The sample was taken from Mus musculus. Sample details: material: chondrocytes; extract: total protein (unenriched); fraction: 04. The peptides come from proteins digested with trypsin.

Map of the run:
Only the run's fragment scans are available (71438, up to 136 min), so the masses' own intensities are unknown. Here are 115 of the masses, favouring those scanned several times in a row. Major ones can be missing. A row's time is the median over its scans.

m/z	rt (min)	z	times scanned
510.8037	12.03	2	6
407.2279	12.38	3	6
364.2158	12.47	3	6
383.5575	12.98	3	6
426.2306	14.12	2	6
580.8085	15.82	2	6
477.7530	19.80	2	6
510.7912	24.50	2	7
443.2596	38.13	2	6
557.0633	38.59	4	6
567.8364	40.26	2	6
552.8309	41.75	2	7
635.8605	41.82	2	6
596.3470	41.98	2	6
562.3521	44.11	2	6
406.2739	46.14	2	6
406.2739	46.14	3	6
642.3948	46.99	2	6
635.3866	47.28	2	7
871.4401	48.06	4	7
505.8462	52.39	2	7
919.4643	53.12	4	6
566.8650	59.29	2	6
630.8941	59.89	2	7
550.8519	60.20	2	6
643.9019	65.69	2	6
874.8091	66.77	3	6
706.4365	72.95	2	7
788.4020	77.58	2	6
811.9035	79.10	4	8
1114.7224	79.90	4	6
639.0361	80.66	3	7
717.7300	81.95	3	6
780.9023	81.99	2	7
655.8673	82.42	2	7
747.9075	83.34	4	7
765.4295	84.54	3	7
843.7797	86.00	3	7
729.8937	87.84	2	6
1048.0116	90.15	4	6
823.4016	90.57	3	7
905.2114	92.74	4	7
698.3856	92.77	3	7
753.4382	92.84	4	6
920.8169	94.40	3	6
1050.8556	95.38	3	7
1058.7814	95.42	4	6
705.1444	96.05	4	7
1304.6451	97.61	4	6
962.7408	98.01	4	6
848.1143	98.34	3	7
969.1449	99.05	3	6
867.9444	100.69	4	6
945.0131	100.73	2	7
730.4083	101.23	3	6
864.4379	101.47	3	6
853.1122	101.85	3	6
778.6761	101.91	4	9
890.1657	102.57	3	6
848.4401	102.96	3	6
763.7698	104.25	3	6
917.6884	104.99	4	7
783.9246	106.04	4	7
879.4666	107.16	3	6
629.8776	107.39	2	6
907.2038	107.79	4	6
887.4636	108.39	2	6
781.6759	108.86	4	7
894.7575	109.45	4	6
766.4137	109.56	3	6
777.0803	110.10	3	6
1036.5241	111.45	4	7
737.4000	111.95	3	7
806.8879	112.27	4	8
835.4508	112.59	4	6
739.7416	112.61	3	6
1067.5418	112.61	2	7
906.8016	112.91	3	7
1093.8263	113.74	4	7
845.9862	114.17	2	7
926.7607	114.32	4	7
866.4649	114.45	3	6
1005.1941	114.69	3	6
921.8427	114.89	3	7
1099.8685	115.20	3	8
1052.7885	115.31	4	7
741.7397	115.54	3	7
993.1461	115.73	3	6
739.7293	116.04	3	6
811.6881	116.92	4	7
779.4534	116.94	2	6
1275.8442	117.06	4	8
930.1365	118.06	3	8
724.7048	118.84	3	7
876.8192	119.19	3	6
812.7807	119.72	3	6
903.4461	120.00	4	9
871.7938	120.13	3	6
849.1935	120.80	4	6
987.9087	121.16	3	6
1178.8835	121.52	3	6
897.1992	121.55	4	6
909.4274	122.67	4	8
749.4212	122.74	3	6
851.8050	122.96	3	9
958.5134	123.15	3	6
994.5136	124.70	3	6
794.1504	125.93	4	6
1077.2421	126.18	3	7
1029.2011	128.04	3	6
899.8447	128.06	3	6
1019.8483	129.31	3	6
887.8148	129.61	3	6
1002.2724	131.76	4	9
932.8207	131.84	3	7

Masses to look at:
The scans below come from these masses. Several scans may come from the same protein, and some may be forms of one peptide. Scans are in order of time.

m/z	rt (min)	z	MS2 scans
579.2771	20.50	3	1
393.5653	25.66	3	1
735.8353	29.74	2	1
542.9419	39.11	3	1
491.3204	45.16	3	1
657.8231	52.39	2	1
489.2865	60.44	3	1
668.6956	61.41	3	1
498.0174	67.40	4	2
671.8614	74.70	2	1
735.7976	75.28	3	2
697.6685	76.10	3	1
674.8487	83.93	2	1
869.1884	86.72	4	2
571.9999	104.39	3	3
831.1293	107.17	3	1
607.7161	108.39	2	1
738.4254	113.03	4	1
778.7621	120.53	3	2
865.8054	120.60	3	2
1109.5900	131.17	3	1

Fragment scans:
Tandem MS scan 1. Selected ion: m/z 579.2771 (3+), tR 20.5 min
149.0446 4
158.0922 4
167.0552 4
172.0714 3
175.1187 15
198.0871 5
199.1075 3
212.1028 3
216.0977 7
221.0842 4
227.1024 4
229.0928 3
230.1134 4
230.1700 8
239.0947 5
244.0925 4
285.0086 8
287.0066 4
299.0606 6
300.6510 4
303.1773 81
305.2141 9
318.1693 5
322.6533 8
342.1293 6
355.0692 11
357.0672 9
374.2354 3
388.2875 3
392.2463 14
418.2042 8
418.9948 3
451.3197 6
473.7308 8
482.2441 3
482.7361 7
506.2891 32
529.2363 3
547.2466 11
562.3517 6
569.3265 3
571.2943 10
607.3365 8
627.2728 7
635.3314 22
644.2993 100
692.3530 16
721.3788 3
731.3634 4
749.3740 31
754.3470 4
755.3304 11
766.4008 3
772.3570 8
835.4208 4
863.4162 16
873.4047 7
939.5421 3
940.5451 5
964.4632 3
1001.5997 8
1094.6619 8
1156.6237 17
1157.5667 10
Leading candidate: (tmtpro)-SNEGGNTQPEDQR
Match probability: 0.99
Explained peaks: y5+ (644.2993) | y2+ (303.1773) | b2+ (506.2891) | b5+ (749.3740) | b3+ (635.3314) | b4+ (692.3530) | b6+ (863.4162) | y1+ (175.1187) | b1+ (392.2463) | y4+ (547.2466) | y6-NH3+ (755.3304) | cleaved tag (305.2141) | y5++ (322.6533) | y6+ (772.3570) | y3+ (418.2042) | a3+ (607.3365) | y7+ (873.4047) | int(NT) (216.0977) | y5-NH3+ (627.2728) | int(PED) (342.1293) | int(NT-H2O) (198.0871) | b5-H2O+ (731.3634) | a6+ (835.4208) | y6-H2O+ (754.3470) | int(PE) (227.1024) | y1-NH3+ (158.0922) | int(NE) (244.0925) | int(TQ) (230.1134) | int(TQ-H2O) (212.1028) | int(GN) (172.0714) | int(PE-CO) (199.1075) | y4-H2O+ (529.2363) | b7+ (964.4632) | a5+ (721.3788) | int(GGN) (229.0928)

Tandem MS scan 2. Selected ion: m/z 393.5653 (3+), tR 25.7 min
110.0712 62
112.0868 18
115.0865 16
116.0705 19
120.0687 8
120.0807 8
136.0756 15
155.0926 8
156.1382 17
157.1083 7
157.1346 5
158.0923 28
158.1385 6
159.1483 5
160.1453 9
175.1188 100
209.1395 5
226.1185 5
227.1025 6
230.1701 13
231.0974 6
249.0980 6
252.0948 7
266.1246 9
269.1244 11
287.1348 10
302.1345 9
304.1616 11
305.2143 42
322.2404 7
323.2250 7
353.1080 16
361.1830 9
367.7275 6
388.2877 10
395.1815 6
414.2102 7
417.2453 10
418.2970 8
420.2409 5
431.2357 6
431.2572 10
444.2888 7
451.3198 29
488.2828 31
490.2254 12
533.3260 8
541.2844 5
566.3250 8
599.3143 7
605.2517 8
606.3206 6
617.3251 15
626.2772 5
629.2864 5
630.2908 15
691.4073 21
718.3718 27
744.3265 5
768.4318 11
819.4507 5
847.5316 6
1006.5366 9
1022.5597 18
Leading candidate: (tmtpro)-RTEAIER
Match probability: 0.90
Other possibilities: (tmtpro)-RTEALER (0.05)
Explained peaks for the leading candidate: y1+ (175.1188) | cleaved tag (305.2143) | y4+ (488.2828) | y1-NH3+ (158.0923) | y6+ (718.3718) | b3+ (691.4073) | R-NH3 immonium (112.0868) | y5+ (617.3251) | y2+ (304.1616) | y3+ (417.2453) | y2-NH3+ (287.1348) | int(TEA) (302.1345) | y5-H2O+ (599.3143) | y1-H2O+ (157.1083)

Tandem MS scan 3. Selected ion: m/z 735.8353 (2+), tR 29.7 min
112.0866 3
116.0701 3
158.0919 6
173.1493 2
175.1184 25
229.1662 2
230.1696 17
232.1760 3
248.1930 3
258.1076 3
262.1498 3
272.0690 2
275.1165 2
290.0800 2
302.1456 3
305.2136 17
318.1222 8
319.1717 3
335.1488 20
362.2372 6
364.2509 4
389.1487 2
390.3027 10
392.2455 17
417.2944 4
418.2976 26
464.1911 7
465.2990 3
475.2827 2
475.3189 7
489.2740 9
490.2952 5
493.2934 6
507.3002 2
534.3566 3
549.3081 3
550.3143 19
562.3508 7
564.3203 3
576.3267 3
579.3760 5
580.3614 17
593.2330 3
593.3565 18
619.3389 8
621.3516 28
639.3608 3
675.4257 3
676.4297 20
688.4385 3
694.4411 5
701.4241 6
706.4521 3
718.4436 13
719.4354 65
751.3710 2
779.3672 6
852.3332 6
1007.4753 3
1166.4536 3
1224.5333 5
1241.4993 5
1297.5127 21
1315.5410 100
Leading candidate: (tmtpro)-GQEC(cam)VEEC(cam)R
Match probability: 0.99
Explained peaks: y1+ (175.1184) | y2+ (335.1488) | cleaved tag (305.2136) | y2-NH3+ (318.1222) | b3+ (619.3389) | y3+ (464.1911) | y1-NH3+ (158.0919) | y6+ (852.3332) | b1+ (362.2372) | b4+ (779.3672) | b2+ (490.2952) | y4+ (593.2330) | R-NH3 immonium (112.0866) | b6+ (1007.4753) | a4+ (751.3710)

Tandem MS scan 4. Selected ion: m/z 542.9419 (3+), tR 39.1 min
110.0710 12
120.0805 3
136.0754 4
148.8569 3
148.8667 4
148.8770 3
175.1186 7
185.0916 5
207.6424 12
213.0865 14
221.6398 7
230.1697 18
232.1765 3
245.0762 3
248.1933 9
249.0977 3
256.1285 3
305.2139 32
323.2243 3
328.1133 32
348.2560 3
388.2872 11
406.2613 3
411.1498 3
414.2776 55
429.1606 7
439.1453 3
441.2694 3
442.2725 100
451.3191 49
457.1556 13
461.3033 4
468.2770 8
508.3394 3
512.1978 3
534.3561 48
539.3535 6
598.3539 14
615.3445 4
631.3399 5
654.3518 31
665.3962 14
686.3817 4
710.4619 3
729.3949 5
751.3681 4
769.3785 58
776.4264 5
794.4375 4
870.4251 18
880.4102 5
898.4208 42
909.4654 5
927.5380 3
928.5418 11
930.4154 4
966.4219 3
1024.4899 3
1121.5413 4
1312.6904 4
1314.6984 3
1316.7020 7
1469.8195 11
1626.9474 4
Leading candidate: (tmtpro)-HPDDEMM(ox)K(tmtpro)
Match probability: 0.98
Explained peaks: b1+ (442.2725) | b4+ (769.3785) | a1+ (414.2776) | y1+ (451.3191) | y2-CH4SO+ (534.3561) | b5+ (898.4208) | cleaved tag (305.2139) | int(PDD) (328.1133) | b3+ (654.3518) | a5+ (870.4251) | int(PD) (213.0865) | y3-CH4SO+ (665.3962) | y2+ (598.3539) | int(PDDE) (457.1556) | H immonium (110.0710) | b1++ (221.6398) | b5-H2O+ (880.4102) | y3+ (729.3949) | y5-CH4SO+ (909.4654) | int(PD-CO) (185.0916) | y7-CH4SO+ (1121.5413) | y4-CH4SO+ (794.4375) | b4-H2O+ (751.3681) | y6-CH4SO+ (1024.4899) | int(DE) (245.0762)

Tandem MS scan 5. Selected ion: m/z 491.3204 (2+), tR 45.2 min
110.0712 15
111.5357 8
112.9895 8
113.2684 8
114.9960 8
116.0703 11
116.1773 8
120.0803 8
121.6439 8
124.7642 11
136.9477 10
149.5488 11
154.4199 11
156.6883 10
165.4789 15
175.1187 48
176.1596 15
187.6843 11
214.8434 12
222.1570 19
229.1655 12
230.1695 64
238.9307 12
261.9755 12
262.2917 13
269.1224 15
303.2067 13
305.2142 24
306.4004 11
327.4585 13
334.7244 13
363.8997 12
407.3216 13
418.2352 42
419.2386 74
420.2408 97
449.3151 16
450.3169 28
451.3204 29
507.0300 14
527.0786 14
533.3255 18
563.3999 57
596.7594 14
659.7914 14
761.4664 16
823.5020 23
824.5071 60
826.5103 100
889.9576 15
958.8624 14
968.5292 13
Leading candidate: no reliable match

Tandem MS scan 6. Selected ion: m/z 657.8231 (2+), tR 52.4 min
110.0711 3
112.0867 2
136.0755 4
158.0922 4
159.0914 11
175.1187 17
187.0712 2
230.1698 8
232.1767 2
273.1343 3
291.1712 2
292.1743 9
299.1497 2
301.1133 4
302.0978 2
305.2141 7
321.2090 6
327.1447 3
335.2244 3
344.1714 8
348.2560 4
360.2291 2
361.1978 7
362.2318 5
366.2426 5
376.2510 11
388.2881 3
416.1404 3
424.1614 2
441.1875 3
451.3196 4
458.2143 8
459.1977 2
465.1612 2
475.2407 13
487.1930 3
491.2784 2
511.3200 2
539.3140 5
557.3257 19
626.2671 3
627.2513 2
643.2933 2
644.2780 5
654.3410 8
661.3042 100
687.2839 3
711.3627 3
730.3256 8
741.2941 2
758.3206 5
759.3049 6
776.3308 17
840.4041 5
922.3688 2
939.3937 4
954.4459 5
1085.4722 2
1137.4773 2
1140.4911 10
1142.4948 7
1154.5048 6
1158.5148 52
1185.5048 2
Leading candidate: (tmtpro)-AYN(deam)GENWR
Match probability: 0.99
Explained peaks: y5+ (661.3042) | y1+ (175.1187) | y6+ (776.3308) | y3+ (475.2407) | W immonium (159.0914) | b1+ (376.2510) | y3-NH3+ (458.2143) | b3+ (654.3410) | y2-NH3+ (344.1714) | cleaved tag (305.2141) | y2+ (361.1978) | y6-NH3+ (759.3049) | y5-NH3+ (644.2780) | b6+ (954.4459) | b2+ (539.3140) | y6-H2O+ (758.3206) | b5+ (840.4041) | int(GEN) (301.1133) | a1+ (348.2560) | y7+ (939.3937) | Y immonium (136.0755) | y1-NH3+ (158.0922) | b4+ (711.3627) | int(N(deam)GEN) (416.1404) | int(GENW) (487.1930) | a2+ (511.3200) | int(GE) (187.0712) | int(N(deam)GE) (302.0978) | int(YN(deam)GE) (465.1612) | R-NH3 immonium (112.0867) | y7-NH3+ (922.3688) | y5-H2O+ (643.2933)

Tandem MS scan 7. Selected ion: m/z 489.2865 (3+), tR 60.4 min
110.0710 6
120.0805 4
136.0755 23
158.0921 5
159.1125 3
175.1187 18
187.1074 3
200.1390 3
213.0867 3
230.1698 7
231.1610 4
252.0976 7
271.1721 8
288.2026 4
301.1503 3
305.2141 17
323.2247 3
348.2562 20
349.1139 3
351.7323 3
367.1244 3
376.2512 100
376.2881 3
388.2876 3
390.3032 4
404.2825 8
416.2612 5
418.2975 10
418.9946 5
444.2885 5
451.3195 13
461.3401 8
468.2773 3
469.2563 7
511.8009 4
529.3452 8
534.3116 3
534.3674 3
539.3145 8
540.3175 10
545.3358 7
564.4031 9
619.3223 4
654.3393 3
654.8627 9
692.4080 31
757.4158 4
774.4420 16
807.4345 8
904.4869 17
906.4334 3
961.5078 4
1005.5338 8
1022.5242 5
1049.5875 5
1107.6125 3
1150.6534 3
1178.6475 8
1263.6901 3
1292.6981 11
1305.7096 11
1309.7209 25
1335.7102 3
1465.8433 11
Leading candidate: (tmtpro)-RTPDYLQIR
Match probability: 0.99
Explained peaks: y5+ (692.4080) | Y immonium (136.0755) | y1+ (175.1187) | y7+ (904.4869) | cleaved tag (305.2141) | b4+ (774.4420) | precursor+ (1465.8433) | y8+ (1005.5338) | y6+ (807.4345) | b7+ (1178.6475) | y4+ (529.3452) | b2-NH3+ (545.3358) | b5++ (469.2563) | y1-NH3+ (158.0921) | y3+ (416.2612) | b4-NH3+ (757.4158) | y2+ (288.2026) | b1++ (231.1610) | a7+ (1150.6534) | a2+ (534.3674)

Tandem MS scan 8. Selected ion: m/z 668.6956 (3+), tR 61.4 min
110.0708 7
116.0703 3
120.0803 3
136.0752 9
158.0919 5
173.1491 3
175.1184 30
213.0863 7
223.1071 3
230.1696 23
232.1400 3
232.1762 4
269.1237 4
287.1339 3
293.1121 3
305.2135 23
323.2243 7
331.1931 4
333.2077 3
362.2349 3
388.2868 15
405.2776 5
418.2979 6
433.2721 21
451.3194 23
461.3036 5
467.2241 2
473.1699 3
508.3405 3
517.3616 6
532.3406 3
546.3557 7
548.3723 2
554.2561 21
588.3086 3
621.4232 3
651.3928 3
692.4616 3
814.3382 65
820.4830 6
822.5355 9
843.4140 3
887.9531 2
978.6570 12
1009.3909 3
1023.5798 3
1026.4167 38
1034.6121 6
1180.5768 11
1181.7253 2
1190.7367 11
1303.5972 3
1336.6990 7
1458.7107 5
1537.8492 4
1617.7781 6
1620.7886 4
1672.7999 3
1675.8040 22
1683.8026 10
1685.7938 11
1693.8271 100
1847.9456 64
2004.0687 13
Leading candidate: (tmtpro)-QIK(tmtpro)PDMESYER
Match probability: 0.99
Explained peaks: y6+ (814.3382) | y8+ (1026.4167) | y1+ (175.1184) | cleaved tag (305.2135) | y4+ (554.2561) | b1+ (433.2721) | precursor+ (2004.0687) | b3+ (978.6570) | b5+ (1190.7367) | Y immonium (136.0752) | b2+ (546.3557) | y1-NH3+ (158.0919) | y9+ (1458.7107) | a1+ (405.2776) | b8+ (1537.8492) | y2-NH3+ (287.1339) | int(PDME) (473.1699) | y8-NH3+ (1009.3909) | y3+ (467.2241)

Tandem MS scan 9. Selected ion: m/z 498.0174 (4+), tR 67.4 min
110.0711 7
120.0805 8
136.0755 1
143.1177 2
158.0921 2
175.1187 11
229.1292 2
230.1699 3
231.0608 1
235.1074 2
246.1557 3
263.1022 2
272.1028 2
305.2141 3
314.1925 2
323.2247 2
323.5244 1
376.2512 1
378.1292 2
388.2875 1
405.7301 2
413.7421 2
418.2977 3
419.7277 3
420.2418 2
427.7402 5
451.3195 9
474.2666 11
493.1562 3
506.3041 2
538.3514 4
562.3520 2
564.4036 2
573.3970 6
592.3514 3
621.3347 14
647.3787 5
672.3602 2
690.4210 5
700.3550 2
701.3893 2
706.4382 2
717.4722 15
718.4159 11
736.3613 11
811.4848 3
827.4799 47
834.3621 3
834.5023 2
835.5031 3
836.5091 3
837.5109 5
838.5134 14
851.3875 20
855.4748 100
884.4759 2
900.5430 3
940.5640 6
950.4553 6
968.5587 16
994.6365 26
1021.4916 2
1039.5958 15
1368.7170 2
Leading candidate: (tmtpro)-RGEAHLAVN(deam)DFDLAR
Match probability: 0.99
Explained peaks: b5+ (855.4748) | a5+ (827.4799) | y7+ (851.3875) | b6+ (968.5587) | b7+ (1039.5958) | y5+ (621.3347) | b4+ (718.4159) | y4+ (474.2666) | y1+ (175.1187) | y6+ (736.3613) | F immonium (120.0805) | H immonium (110.0711) | a6+ (940.5640) | y8+ (950.4553) | b3+ (647.3787) | a4+ (690.4210) | y7-NH3+ (834.3621) | cleaved tag (305.2141) | y2+ (246.1557) | int(N(deam)DFD) (493.1562) | b5-NH3++ (419.7277) | y1-NH3+ (158.0921) | y2-NH3+ (229.1292) | int(N(deam)DF) (378.1292) | int(DF) (263.1022) | b10+ (1368.7170) | b4-NH3+ (701.3893) | int(DF-CO) (235.1074) | y9+ (1021.4916) | b6+++ (323.5244) | int(N(deam)D) (231.0608)

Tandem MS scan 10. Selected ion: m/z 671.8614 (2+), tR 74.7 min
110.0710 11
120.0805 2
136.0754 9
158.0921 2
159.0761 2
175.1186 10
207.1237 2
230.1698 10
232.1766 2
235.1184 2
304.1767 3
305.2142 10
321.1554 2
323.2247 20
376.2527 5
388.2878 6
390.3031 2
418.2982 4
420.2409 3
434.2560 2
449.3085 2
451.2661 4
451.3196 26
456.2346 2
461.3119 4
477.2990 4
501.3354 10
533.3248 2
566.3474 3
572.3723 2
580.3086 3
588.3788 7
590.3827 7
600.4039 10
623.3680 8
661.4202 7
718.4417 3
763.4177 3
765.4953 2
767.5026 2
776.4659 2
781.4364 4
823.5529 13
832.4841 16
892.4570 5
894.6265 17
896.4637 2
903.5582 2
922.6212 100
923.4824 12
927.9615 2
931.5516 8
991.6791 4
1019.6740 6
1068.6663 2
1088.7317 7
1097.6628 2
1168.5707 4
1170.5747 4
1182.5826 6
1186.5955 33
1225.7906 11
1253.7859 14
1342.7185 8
Leading candidate: (tmtpro)-DLTEELYR
Match probability: 0.90
Explained peaks: y7+ (923.4824) | cleaved tag (305.2142) | y1+ (175.1186) | Y immonium (136.0754) | precursor+ (1342.7185) | b5+ (892.4570) | y3+ (451.2661) | b4+ (763.4177) | y4+ (580.3086) | b1+ (420.2409) | y2-NH3+ (321.1554) | y1-NH3+ (158.0921) | b2+ (533.3248)

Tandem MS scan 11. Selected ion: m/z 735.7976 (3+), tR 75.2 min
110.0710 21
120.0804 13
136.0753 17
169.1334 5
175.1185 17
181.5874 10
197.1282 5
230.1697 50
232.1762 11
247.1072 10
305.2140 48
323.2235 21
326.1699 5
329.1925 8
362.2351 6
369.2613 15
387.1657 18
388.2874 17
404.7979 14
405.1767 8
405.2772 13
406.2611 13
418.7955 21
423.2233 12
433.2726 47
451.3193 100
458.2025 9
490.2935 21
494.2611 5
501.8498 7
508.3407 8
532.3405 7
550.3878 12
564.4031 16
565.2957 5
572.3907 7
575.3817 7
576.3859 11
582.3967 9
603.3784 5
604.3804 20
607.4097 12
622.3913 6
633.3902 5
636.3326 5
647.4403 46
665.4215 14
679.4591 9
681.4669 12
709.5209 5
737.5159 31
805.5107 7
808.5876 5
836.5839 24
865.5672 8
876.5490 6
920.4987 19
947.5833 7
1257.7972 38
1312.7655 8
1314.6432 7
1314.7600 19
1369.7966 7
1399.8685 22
Leading candidate: (tmtpro)-K(tmtpro)VPPIDAAASPVK(tmtpro)
Match probability: 0.99
Explained peaks: y1+ (451.3193) | cleaved tag (305.2140) | y3+ (647.4403) | b1+ (737.5159) | b2+ (836.5839) | y12+++ (490.2935) | b2++ (418.7955) | b1++ (369.2613) | b7++ (665.4215) | int(PPID) (423.2233) | y2+ (550.3878) | y7+ (947.5833) | y5+ (805.5107) | y11+ (1369.7966) | b5++ (572.3907) | y6+ (876.5490) | int(PID) (326.1699) | int(PPIDAA) (565.2957) | int(PPIDA) (494.2611) | a2+ (808.5876) | a1+ (709.5209)

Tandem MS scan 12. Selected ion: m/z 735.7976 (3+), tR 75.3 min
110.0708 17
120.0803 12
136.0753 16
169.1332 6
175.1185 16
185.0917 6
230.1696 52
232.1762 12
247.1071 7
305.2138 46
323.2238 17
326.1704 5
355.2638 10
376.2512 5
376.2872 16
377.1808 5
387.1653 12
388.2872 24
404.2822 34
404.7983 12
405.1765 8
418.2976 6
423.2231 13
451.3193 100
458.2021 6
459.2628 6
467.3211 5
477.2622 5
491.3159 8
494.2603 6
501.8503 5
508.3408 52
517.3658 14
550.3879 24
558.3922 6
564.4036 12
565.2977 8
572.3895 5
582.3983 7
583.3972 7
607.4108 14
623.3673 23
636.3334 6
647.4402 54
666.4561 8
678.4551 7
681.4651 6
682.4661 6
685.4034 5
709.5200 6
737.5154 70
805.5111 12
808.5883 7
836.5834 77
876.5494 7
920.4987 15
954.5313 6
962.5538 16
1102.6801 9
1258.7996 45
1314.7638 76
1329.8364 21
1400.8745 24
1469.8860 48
The same precursor as scan 11 and at about the same time. Shared peaks include scan 11's b1+, b2+, b5++, y1+, y2+, y3+, y5+ and y6+.
Leading candidate: (tmtpro)-K(tmtpro)VPPIDAAASPVK(tmtpro)
Match probability: 0.99
Explained peaks: y1+ (451.3193) | b2+ (836.5834) | b1+ (737.5154) | y3+ (647.4402) | cleaved tag (305.2138) | b6+ (1258.7996) | y2+ (550.3879) | b8+ (1400.8745) | b7+ (1329.8364) | int(PPID) (423.2231) | y5+ (805.5111) | int(PPIDAA) (565.2977) | y6+ (876.5494) | a2+ (808.5883) | a1+ (709.5200) | int(PPIDA) (494.2603) | int(PID) (326.1704) | b5++ (572.3895) | y11++ (685.4034) | b3++ (467.3211)

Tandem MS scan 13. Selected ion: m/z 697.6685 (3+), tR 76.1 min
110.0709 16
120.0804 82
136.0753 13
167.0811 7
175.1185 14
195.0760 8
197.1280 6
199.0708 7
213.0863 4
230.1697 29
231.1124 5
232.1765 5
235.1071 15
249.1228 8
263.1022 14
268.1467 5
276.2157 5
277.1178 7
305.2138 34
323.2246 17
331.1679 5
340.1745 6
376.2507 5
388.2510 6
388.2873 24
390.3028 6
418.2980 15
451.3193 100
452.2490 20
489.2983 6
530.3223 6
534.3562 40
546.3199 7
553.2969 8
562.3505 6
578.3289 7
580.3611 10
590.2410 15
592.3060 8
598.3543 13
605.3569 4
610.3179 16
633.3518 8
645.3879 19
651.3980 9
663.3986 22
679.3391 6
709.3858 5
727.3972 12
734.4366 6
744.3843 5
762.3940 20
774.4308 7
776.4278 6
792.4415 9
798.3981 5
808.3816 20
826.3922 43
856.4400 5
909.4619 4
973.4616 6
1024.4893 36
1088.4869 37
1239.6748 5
Leading candidate: (tmtpro)-M(ox)TGSEFDFEEM(ox)K(tmtpro)
Match probability: 0.99
Explained peaks: y1+ (451.3193) | F immonium (120.0804) | b5+ (826.3922) | y2-CH4SO+ (534.3562) | b7+ (1088.4869) | b7-CH4SO+ (1024.4893) | cleaved tag (305.2138) | y3-CH4SO+ (663.3986) | b5-H2O+ (808.3816) | b1+ (452.2490) | b5-CH4SO+ (762.3940) | b3+ (610.3179) | int(FD-CO) (235.1071) | int(FD) (263.1022) | y2+ (598.3543) | y3+ (727.3972) | y4-CH4SO+ (792.4415) | int(EF-CO) (249.1228) | b2+ (553.2969) | b3-H2O+ (592.3060) | b4-CH4SO+ (633.3518) | b3-CH4SO+ (546.3199) | int(EF) (277.1178) | b4-H2O+ (679.3391) | b2-CH4SO+ (489.2983) | b6+ (973.4616) | y3-H2O+ (709.3858) | a5+ (798.3981) | y4+ (856.4400) | b6-CH4SO+ (909.4619)

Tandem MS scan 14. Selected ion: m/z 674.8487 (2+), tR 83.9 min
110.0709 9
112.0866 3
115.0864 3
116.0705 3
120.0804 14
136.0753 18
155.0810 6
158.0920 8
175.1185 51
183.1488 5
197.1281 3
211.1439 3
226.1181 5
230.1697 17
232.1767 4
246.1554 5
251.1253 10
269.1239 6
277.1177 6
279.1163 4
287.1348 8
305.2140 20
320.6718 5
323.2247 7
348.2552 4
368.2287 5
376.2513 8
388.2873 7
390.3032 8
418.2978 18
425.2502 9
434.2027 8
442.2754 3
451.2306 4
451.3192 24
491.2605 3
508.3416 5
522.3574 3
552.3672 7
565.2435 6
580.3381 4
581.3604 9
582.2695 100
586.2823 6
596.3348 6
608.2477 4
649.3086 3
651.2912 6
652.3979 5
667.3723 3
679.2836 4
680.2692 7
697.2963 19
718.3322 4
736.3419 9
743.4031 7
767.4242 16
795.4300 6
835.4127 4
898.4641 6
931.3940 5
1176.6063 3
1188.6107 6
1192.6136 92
Leading candidate: (tmtpro)-LYAN(deam)MFER
Match probability: 0.99
Explained peaks: y4+ (582.2695) | y1+ (175.1185) | cleaved tag (305.2140) | y5+ (697.2963) | b1+ (418.2978) | Y immonium (136.0753) | b4+ (767.4242) | F immonium (120.0804) | b2+ (581.3604) | y1-NH3+ (158.0920) | y2-NH3+ (287.1348) | a1+ (390.3032) | y3-NH3+ (434.2027) | y5-NH3+ (680.2692) | int(FE) (277.1177) | b5+ (898.4641) | y4-NH3+ (565.2435) | b3+ (652.3979) | y7+ (931.3940) | y5-H2O+ (679.2836) | y3+ (451.2306) | int(MF) (279.1163) | R-NH3 immonium (112.0866)

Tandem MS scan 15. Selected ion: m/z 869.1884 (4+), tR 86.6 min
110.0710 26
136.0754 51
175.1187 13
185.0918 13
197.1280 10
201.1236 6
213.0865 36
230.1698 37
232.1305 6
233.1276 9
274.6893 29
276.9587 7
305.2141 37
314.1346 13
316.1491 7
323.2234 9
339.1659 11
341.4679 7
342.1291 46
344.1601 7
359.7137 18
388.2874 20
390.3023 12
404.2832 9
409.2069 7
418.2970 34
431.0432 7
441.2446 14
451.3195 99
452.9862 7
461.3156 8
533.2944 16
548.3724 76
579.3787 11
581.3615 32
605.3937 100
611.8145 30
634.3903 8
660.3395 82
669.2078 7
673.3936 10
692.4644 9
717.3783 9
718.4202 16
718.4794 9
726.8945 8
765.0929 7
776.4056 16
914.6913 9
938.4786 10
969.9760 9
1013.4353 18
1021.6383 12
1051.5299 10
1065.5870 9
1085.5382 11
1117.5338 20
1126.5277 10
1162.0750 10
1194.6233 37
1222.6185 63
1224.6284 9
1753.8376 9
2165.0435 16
Leading candidate: (tmtpro)-LYHYVEWRPM(ox)NEPESYPDEIGPK(tmtpro)
Match probability: 0.98
Explained peaks: y3+ (605.3937) | y1+ (451.3195) | y2+ (548.3724) | Y immonium (136.0754) | int(PDE) (342.1291) | cleaved tag (305.2141) | int(PD) (213.0865) | b1+ (418.2970) | b2+ (581.3615) | y2++ (274.6893) | H immonium (110.0710) | b15-H2O++ (1117.5338) | b3++ (359.7137) | b3+ (718.4202) | b14+ (2165.0435) | b4++ (441.2446) | int(PD-CO) (185.0918) | int(PES) (314.1346) | a1+ (390.3023) | b12++ (969.9760) | y4+ (718.4794) | b8-H2O++ (717.3783)

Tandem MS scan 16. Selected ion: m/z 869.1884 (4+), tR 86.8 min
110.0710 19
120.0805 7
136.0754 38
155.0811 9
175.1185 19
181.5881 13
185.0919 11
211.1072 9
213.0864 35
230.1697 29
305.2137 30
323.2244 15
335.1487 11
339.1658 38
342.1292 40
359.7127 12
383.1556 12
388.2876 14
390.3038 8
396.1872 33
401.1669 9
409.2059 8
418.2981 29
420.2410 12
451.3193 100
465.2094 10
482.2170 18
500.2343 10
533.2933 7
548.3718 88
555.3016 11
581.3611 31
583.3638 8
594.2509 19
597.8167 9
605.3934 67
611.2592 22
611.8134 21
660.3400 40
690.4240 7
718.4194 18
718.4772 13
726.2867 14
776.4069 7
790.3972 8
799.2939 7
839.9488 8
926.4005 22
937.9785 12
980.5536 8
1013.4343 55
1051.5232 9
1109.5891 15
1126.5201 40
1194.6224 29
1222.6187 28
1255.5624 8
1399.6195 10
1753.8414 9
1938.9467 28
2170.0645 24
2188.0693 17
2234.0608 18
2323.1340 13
The same precursor as scan 15 and at about the same time. The peaks in common include scan 15's b1+, b2+, b3+, b3++, y1+, y2+, y3+ and y4+.
Leading candidate: (tmtpro)-LYHYVEWRPM(ox)NEPESYPDEIGPK(tmtpro)
Match probability: 0.98
Explained peaks: y1+ (451.3193) | y2+ (548.3718) | y3+ (605.3934) | int(PDE) (342.1292) | Y immonium (136.0754) | int(PD) (213.0864) | b2+ (581.3611) | cleaved tag (305.2137) | b1+ (418.2981) | b12+ (1938.9467) | H immonium (110.0710) | b3+ (718.4194) | b15-H2O+ (2234.0608) | b15-CH4SO+ (2188.0693) | b6+ (1109.5891) | y4+ (718.4772) | b3++ (359.7127) | b6++ (555.3016) | int(PD-CO) (185.0919) | int(GP) (155.0811) | a1+ (390.3038) | b5+ (980.5536) | a3+ (690.4240)

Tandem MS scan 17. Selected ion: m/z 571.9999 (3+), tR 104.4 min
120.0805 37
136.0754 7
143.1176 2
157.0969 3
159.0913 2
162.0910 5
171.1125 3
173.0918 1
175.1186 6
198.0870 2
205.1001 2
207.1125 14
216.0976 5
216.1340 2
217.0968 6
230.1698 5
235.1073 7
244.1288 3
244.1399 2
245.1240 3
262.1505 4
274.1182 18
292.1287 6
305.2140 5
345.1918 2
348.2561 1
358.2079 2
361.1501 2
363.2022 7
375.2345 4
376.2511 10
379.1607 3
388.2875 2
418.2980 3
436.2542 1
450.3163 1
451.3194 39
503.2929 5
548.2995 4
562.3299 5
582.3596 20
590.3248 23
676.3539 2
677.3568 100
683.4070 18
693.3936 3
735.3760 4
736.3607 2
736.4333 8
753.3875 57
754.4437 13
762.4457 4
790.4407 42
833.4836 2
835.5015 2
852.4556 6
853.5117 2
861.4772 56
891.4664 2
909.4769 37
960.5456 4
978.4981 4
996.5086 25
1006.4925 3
Leading candidate: (tmtpro)-AWDIAVATMK(tmtpro)
Match probability: 0.99
Explained peaks: b3+ (677.3568) | b5+ (861.4772) | b4+ (790.4407) | y1+ (451.3194) | y2+ (582.3596) | y3+ (683.4070) | y4+ (754.4437) | b1+ (376.2511) | y4-H2O+ (736.4333) | b2+ (562.3299) | cleaved tag (305.2140) | a4+ (762.4457) | b6+ (960.5456) | int(AV) (171.1125) | int(AV-CO) (143.1176) | a5+ (833.4836) | y5+ (853.5117) | W immonium (159.0913) | y5-H2O+ (835.5015) | int(AT) (173.0918) | a1+ (348.2561)

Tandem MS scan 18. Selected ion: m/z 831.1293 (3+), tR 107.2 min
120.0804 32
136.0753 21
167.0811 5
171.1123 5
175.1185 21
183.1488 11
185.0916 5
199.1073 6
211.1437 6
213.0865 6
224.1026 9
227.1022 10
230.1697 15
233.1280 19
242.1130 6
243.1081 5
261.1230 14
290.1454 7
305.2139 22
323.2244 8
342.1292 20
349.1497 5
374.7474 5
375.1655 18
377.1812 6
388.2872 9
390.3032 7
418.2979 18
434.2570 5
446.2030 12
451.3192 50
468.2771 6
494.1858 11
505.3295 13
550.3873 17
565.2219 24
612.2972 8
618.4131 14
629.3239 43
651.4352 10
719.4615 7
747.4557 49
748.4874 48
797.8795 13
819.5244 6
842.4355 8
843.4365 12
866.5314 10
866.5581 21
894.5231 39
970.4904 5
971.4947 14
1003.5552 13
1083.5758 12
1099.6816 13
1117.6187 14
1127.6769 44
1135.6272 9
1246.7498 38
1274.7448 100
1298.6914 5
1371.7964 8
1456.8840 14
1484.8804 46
Leading candidate: (tmtpro)-LSLEFPSGYPYNAPTVK(tmtpro)
Match probability: 0.99
Explained peaks: y1+ (451.3192) | b4+ (747.4557) | y4+ (748.4874) | b5+ (894.5231) | F immonium (120.0804) | cleaved tag (305.2139) | Y immonium (136.0753) | int(PYN) (375.1655) | b1+ (418.2979) | y2+ (550.3873) | b8-H2O+ (1117.6187) | b3+ (618.4131) | b2+ (505.3295) | int(PYNA) (446.2030) | y3+ (651.4352) | a5+ (866.5314) | int(PSG-H2O) (224.1026) | b8+ (1135.6272) | a4+ (719.4615) | a1+ (390.3032) | int(PSG) (242.1130) | y5+ (819.5244) | b9+ (1298.6914) | int(YNA) (349.1497) | y4++ (374.7474)
Further peaks fit a co-eluting peptide: (tmtpro)-EK(tmtpro)PYFPIPEDC(cam)TFIQNVPLEDR (4+, m/z 829.69): y1+ (175.1185) | y2+ (290.1454) | y5+ (629.3239) | y7+ (842.4355) | b2+ (866.5581) | y8+ (970.4904) | y9+ (1083.5758)

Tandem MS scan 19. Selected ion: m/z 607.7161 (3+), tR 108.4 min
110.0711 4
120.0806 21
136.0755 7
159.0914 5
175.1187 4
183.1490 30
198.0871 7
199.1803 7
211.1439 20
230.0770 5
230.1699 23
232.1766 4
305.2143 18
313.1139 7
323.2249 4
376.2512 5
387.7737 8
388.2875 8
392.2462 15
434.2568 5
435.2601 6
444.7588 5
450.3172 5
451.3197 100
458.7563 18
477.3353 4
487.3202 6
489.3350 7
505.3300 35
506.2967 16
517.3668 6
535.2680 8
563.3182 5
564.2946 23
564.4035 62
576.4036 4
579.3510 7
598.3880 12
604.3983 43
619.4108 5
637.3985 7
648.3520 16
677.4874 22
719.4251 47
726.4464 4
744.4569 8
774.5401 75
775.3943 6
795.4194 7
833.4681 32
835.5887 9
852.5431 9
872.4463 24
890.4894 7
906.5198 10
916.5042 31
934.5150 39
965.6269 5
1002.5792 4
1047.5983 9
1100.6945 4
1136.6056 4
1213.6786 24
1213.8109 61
Leading candidate: (tmtpro)-SLVDNTLPLLK(tmtpro)
Match probability: 0.99
Explained peaks: y1+ (451.3197) | y4+ (774.5401) | y2+ (564.4035) | b4+ (719.4251) | b3+ (604.3983) | b6+ (934.5150) | b2+ (505.3300) | b5+ (833.4681) | b6-H2O+ (916.5042) | int(LP-CO) (183.1490) | y3+ (677.4874) | int(LP) (211.1439) | cleaved tag (305.2143) | b1+ (392.2462) | a6+ (906.5198) | b7+ (1047.5983) | y4++ (387.7737) | b2-H2O+ (487.3202) | int(DN) (230.0770) | a2+ (477.3353) | a3+ (576.4036)

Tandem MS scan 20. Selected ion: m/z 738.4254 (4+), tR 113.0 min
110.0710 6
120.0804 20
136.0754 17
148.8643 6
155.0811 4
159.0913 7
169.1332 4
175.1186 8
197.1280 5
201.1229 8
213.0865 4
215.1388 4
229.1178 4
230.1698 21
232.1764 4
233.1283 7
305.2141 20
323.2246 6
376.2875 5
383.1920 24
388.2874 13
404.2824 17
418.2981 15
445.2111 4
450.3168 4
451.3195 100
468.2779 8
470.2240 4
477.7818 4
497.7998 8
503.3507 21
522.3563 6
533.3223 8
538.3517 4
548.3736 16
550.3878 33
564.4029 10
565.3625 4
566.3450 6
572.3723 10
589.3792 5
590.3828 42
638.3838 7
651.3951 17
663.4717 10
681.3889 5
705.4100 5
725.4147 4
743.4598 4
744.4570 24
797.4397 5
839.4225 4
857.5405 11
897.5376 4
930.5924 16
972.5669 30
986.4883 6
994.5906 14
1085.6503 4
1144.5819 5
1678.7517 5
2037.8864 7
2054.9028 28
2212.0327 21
Leading candidate: (tmtpro)-VVSPGIDLSGLTLQSNAPSM(ox)LVK(tmtpro)
Match probability: 0.99
Explained peaks: y1+ (451.3195) | b3+ (590.3828) | y2+ (550.3878) | b7+ (972.5669) | b5+ (744.4570) | int(PGID) (383.1920) | b2+ (503.3507) | cleaved tag (305.2141) | b1+ (404.2824) | y6-CH4SO+ (930.5924) | y6+ (994.5906) | b6+ (857.5405) | b3-H2O+ (572.3723) | y3+ (663.4717) | y7++ (533.3223) | int(LS) (201.1229) | y6++ (497.7998) | int(LT-H2O) (197.1280) | a1+ (376.2875) | int(PSM(ox)L) (445.2111) | b8+ (1085.6503) | int(LT) (215.1388) | int(ID) (229.1178) | int(PG) (155.0811) | y5+ (897.5376)

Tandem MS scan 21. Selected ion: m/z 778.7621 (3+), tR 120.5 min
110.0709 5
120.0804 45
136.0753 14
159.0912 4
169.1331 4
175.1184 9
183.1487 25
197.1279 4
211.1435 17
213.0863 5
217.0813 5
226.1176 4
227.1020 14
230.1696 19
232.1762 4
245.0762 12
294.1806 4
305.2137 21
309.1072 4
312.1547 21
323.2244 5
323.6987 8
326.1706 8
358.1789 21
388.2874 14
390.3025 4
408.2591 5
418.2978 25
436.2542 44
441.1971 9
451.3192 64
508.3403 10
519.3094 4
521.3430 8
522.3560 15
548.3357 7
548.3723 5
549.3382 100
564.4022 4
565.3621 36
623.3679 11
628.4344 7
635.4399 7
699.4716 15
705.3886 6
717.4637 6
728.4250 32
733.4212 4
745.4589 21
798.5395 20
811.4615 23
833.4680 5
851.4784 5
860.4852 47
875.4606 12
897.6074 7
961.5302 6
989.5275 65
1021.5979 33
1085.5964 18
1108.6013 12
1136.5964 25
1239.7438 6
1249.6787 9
Leading candidate: (tmtpro)-MLPVDEFLPIM(ox)YNK(tmtpro)
Match probability: 0.99
Explained peaks: b2+ (549.3382) | b6+ (989.5275) | y1+ (451.3192) | b5+ (860.4852) | F immonium (120.0804) | b1+ (436.2542) | y2+ (565.3621) | y6-CH4SO+ (1021.5979) | y3+ (728.4250) | b7+ (1136.5964) | int(LP-CO) (183.1487) | y4-CH4SO+ (811.4615) | cleaved tag (305.2137) | b4+ (745.4589) | int(PIM(ox)) (358.1789) | int(PVD) (312.1547) | y6+ (1085.5964) | int(LP) (211.1435) | Y immonium (136.0753) | y4+ (875.4606) | int(DE) (245.0762) | a7+ (1108.6013) | int(PVDE) (441.1971) | b8+ (1249.6787) | a2+ (521.3430) | y2-NH3+ (548.3357) | a6+ (961.5302) | a4+ (717.4637) | int(DE-CO) (217.0813) | a1+ (408.2591) | int(PV-CO) (169.1331) | int(PV) (197.1279)

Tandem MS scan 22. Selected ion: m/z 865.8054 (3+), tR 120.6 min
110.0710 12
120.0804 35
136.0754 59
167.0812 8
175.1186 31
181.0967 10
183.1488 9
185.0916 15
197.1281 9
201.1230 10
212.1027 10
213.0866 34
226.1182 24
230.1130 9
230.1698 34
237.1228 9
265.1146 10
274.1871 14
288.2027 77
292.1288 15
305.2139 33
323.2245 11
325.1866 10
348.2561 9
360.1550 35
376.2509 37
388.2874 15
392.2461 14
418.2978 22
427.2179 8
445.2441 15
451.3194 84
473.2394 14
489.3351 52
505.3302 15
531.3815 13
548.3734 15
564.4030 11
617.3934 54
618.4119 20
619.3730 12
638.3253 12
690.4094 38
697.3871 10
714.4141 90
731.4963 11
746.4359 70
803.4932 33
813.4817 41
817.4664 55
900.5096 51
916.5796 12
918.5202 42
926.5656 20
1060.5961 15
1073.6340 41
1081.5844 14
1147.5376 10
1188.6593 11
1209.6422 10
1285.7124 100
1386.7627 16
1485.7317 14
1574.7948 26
Leading candidate: no reliable match

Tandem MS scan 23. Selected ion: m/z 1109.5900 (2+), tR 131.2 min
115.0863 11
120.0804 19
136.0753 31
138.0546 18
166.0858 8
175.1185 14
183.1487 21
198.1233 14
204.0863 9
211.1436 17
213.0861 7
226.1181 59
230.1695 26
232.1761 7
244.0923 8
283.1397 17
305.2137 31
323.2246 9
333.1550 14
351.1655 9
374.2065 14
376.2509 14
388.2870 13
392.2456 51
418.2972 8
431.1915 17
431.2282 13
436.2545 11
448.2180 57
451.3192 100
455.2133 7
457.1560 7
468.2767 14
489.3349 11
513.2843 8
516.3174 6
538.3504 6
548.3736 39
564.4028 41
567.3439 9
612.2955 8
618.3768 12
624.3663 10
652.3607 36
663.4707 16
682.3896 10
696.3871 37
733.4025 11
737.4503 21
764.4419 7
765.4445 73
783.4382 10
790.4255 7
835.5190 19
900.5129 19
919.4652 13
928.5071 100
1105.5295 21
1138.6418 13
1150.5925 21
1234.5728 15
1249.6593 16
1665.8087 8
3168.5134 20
Leading candidate: (tmtpro)-SPYLYPLYGLGELPQGF
Match probability: 0.99
Explained peaks: b5+ (928.5071) | b4+ (765.4445) | y4+ (448.2180) | b1+ (392.2456) | b3+ (652.3607) | Y immonium (136.0753) | cleaved tag (305.2137) | a4+ (737.4503) | F immonium (120.0804) | a5+ (900.5129) | y4-NH3+ (431.1915) | int(PQG) (283.1397) | int(PYL) (374.2065) | y3-H2O+ (333.1550) | b7+ (1138.6418) | int(PLYG) (431.2282) | a3+ (624.3663) | y3+ (351.1655) | y1+ (166.0858)

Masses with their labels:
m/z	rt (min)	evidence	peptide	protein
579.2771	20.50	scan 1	(tmtpro)-SNEGGNTQPEDQR	Rnf213
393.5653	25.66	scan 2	(tmtpro)-RTEAIER	Smad4 (or a close relative)
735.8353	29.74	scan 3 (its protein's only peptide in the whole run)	(tmtpro)-GQEC(cam)VEEC(cam)R	Erbb2 (rests on one peptide)
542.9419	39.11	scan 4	(tmtpro)-HPDDEMM(ox)K(tmtpro)	Crtap
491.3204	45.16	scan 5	unassigned	-
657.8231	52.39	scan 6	(tmtpro)-AYN(deam)GENWR	Crtap
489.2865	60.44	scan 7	(tmtpro)-RTPDYLQIR	Colgalt2
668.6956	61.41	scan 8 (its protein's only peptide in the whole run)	(tmtpro)-QIK(tmtpro)PDMESYER	Syf2 (rests on one peptide)
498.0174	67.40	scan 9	(tmtpro)-RGEAHLAVN(deam)DFDLAR	Fkbp4
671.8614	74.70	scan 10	(tmtpro)-DLTEELYR	Rnf213
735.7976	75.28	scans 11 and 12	(tmtpro)-K(tmtpro)VPPIDAAASPVK(tmtpro)	Rnf213
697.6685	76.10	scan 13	(tmtpro)-M(ox)TGSEFDFEEM(ox)K(tmtpro)	Gdi2
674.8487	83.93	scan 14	(tmtpro)-LYAN(deam)MFER	Fkbp4
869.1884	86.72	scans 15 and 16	(tmtpro)-LYHYVEWRPM(ox)NEPESYPDEIGPK(tmtpro)	Colgalt2
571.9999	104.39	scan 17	(tmtpro)-AWDIAVATMK(tmtpro)	Fkbp4
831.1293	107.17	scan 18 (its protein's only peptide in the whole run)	(tmtpro)-LSLEFPSGYPYNAPTVK(tmtpro)	Ube2c (rests on one peptide)
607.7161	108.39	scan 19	(tmtpro)-SLVDNTLPLLK(tmtpro)	Rnf213
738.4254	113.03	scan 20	(tmtpro)-VVSPGIDLSGLTLQSNAPSM(ox)LVK(tmtpro)	Smad4
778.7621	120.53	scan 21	(tmtpro)-MLPVDEFLPIM(ox)YNK(tmtpro)	Colgalt2
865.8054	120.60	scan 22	unassigned	-
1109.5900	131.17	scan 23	(tmtpro)-SPYLYPLYGLGELPQGF	Gdi2 (or a close relative)

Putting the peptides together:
- Scans 1, 10, 11, 12 and 19: 4 peptides of E3 ubiquitin-protein ligase RNF213 (Rnf213, E9Q555). These scans cover residues 243-255, 298-310, 3200-3207 and 4367-4377 of its 5148 residues.
- Scans 2 and 20: 2 peptides of Mothers against decapentaplegic homolog 4 (Smad4, P97471). These scans cover residues 136-158 and 371-377 of its 551 residues. 1 of the peptides could also come from a close relative.
- Scans 4 and 6: 2 peptides of Cartilage-associated protein (Crtap, Q9CYD3). These scans cover residues 174-181 and 215-222 of its 400 residues.
- Scans 7, 15, 16 and 21: 3 peptides of Procollagen galactosyltransferase 2 (Colgalt2, Q6NVG7). These scans cover residues 111-133, 213-221 and 518-531 of its 625 residues.
- Scans 9, 14 and 17: 3 peptides of Peptidyl-prolyl cis-trans isomerase FKBP4 (Fkbp4, P30416). These scans cover residues 89-98, 359-373 and 410-417 of its 458 residues.
- Scans 13 and 23: 2 peptides of Rab GDP dissociation inhibitor beta (Gdi2, Q61598). These scans cover residues 222-238 and 424-435 of its 445 residues. 1 of the peptides could also come from a close relative.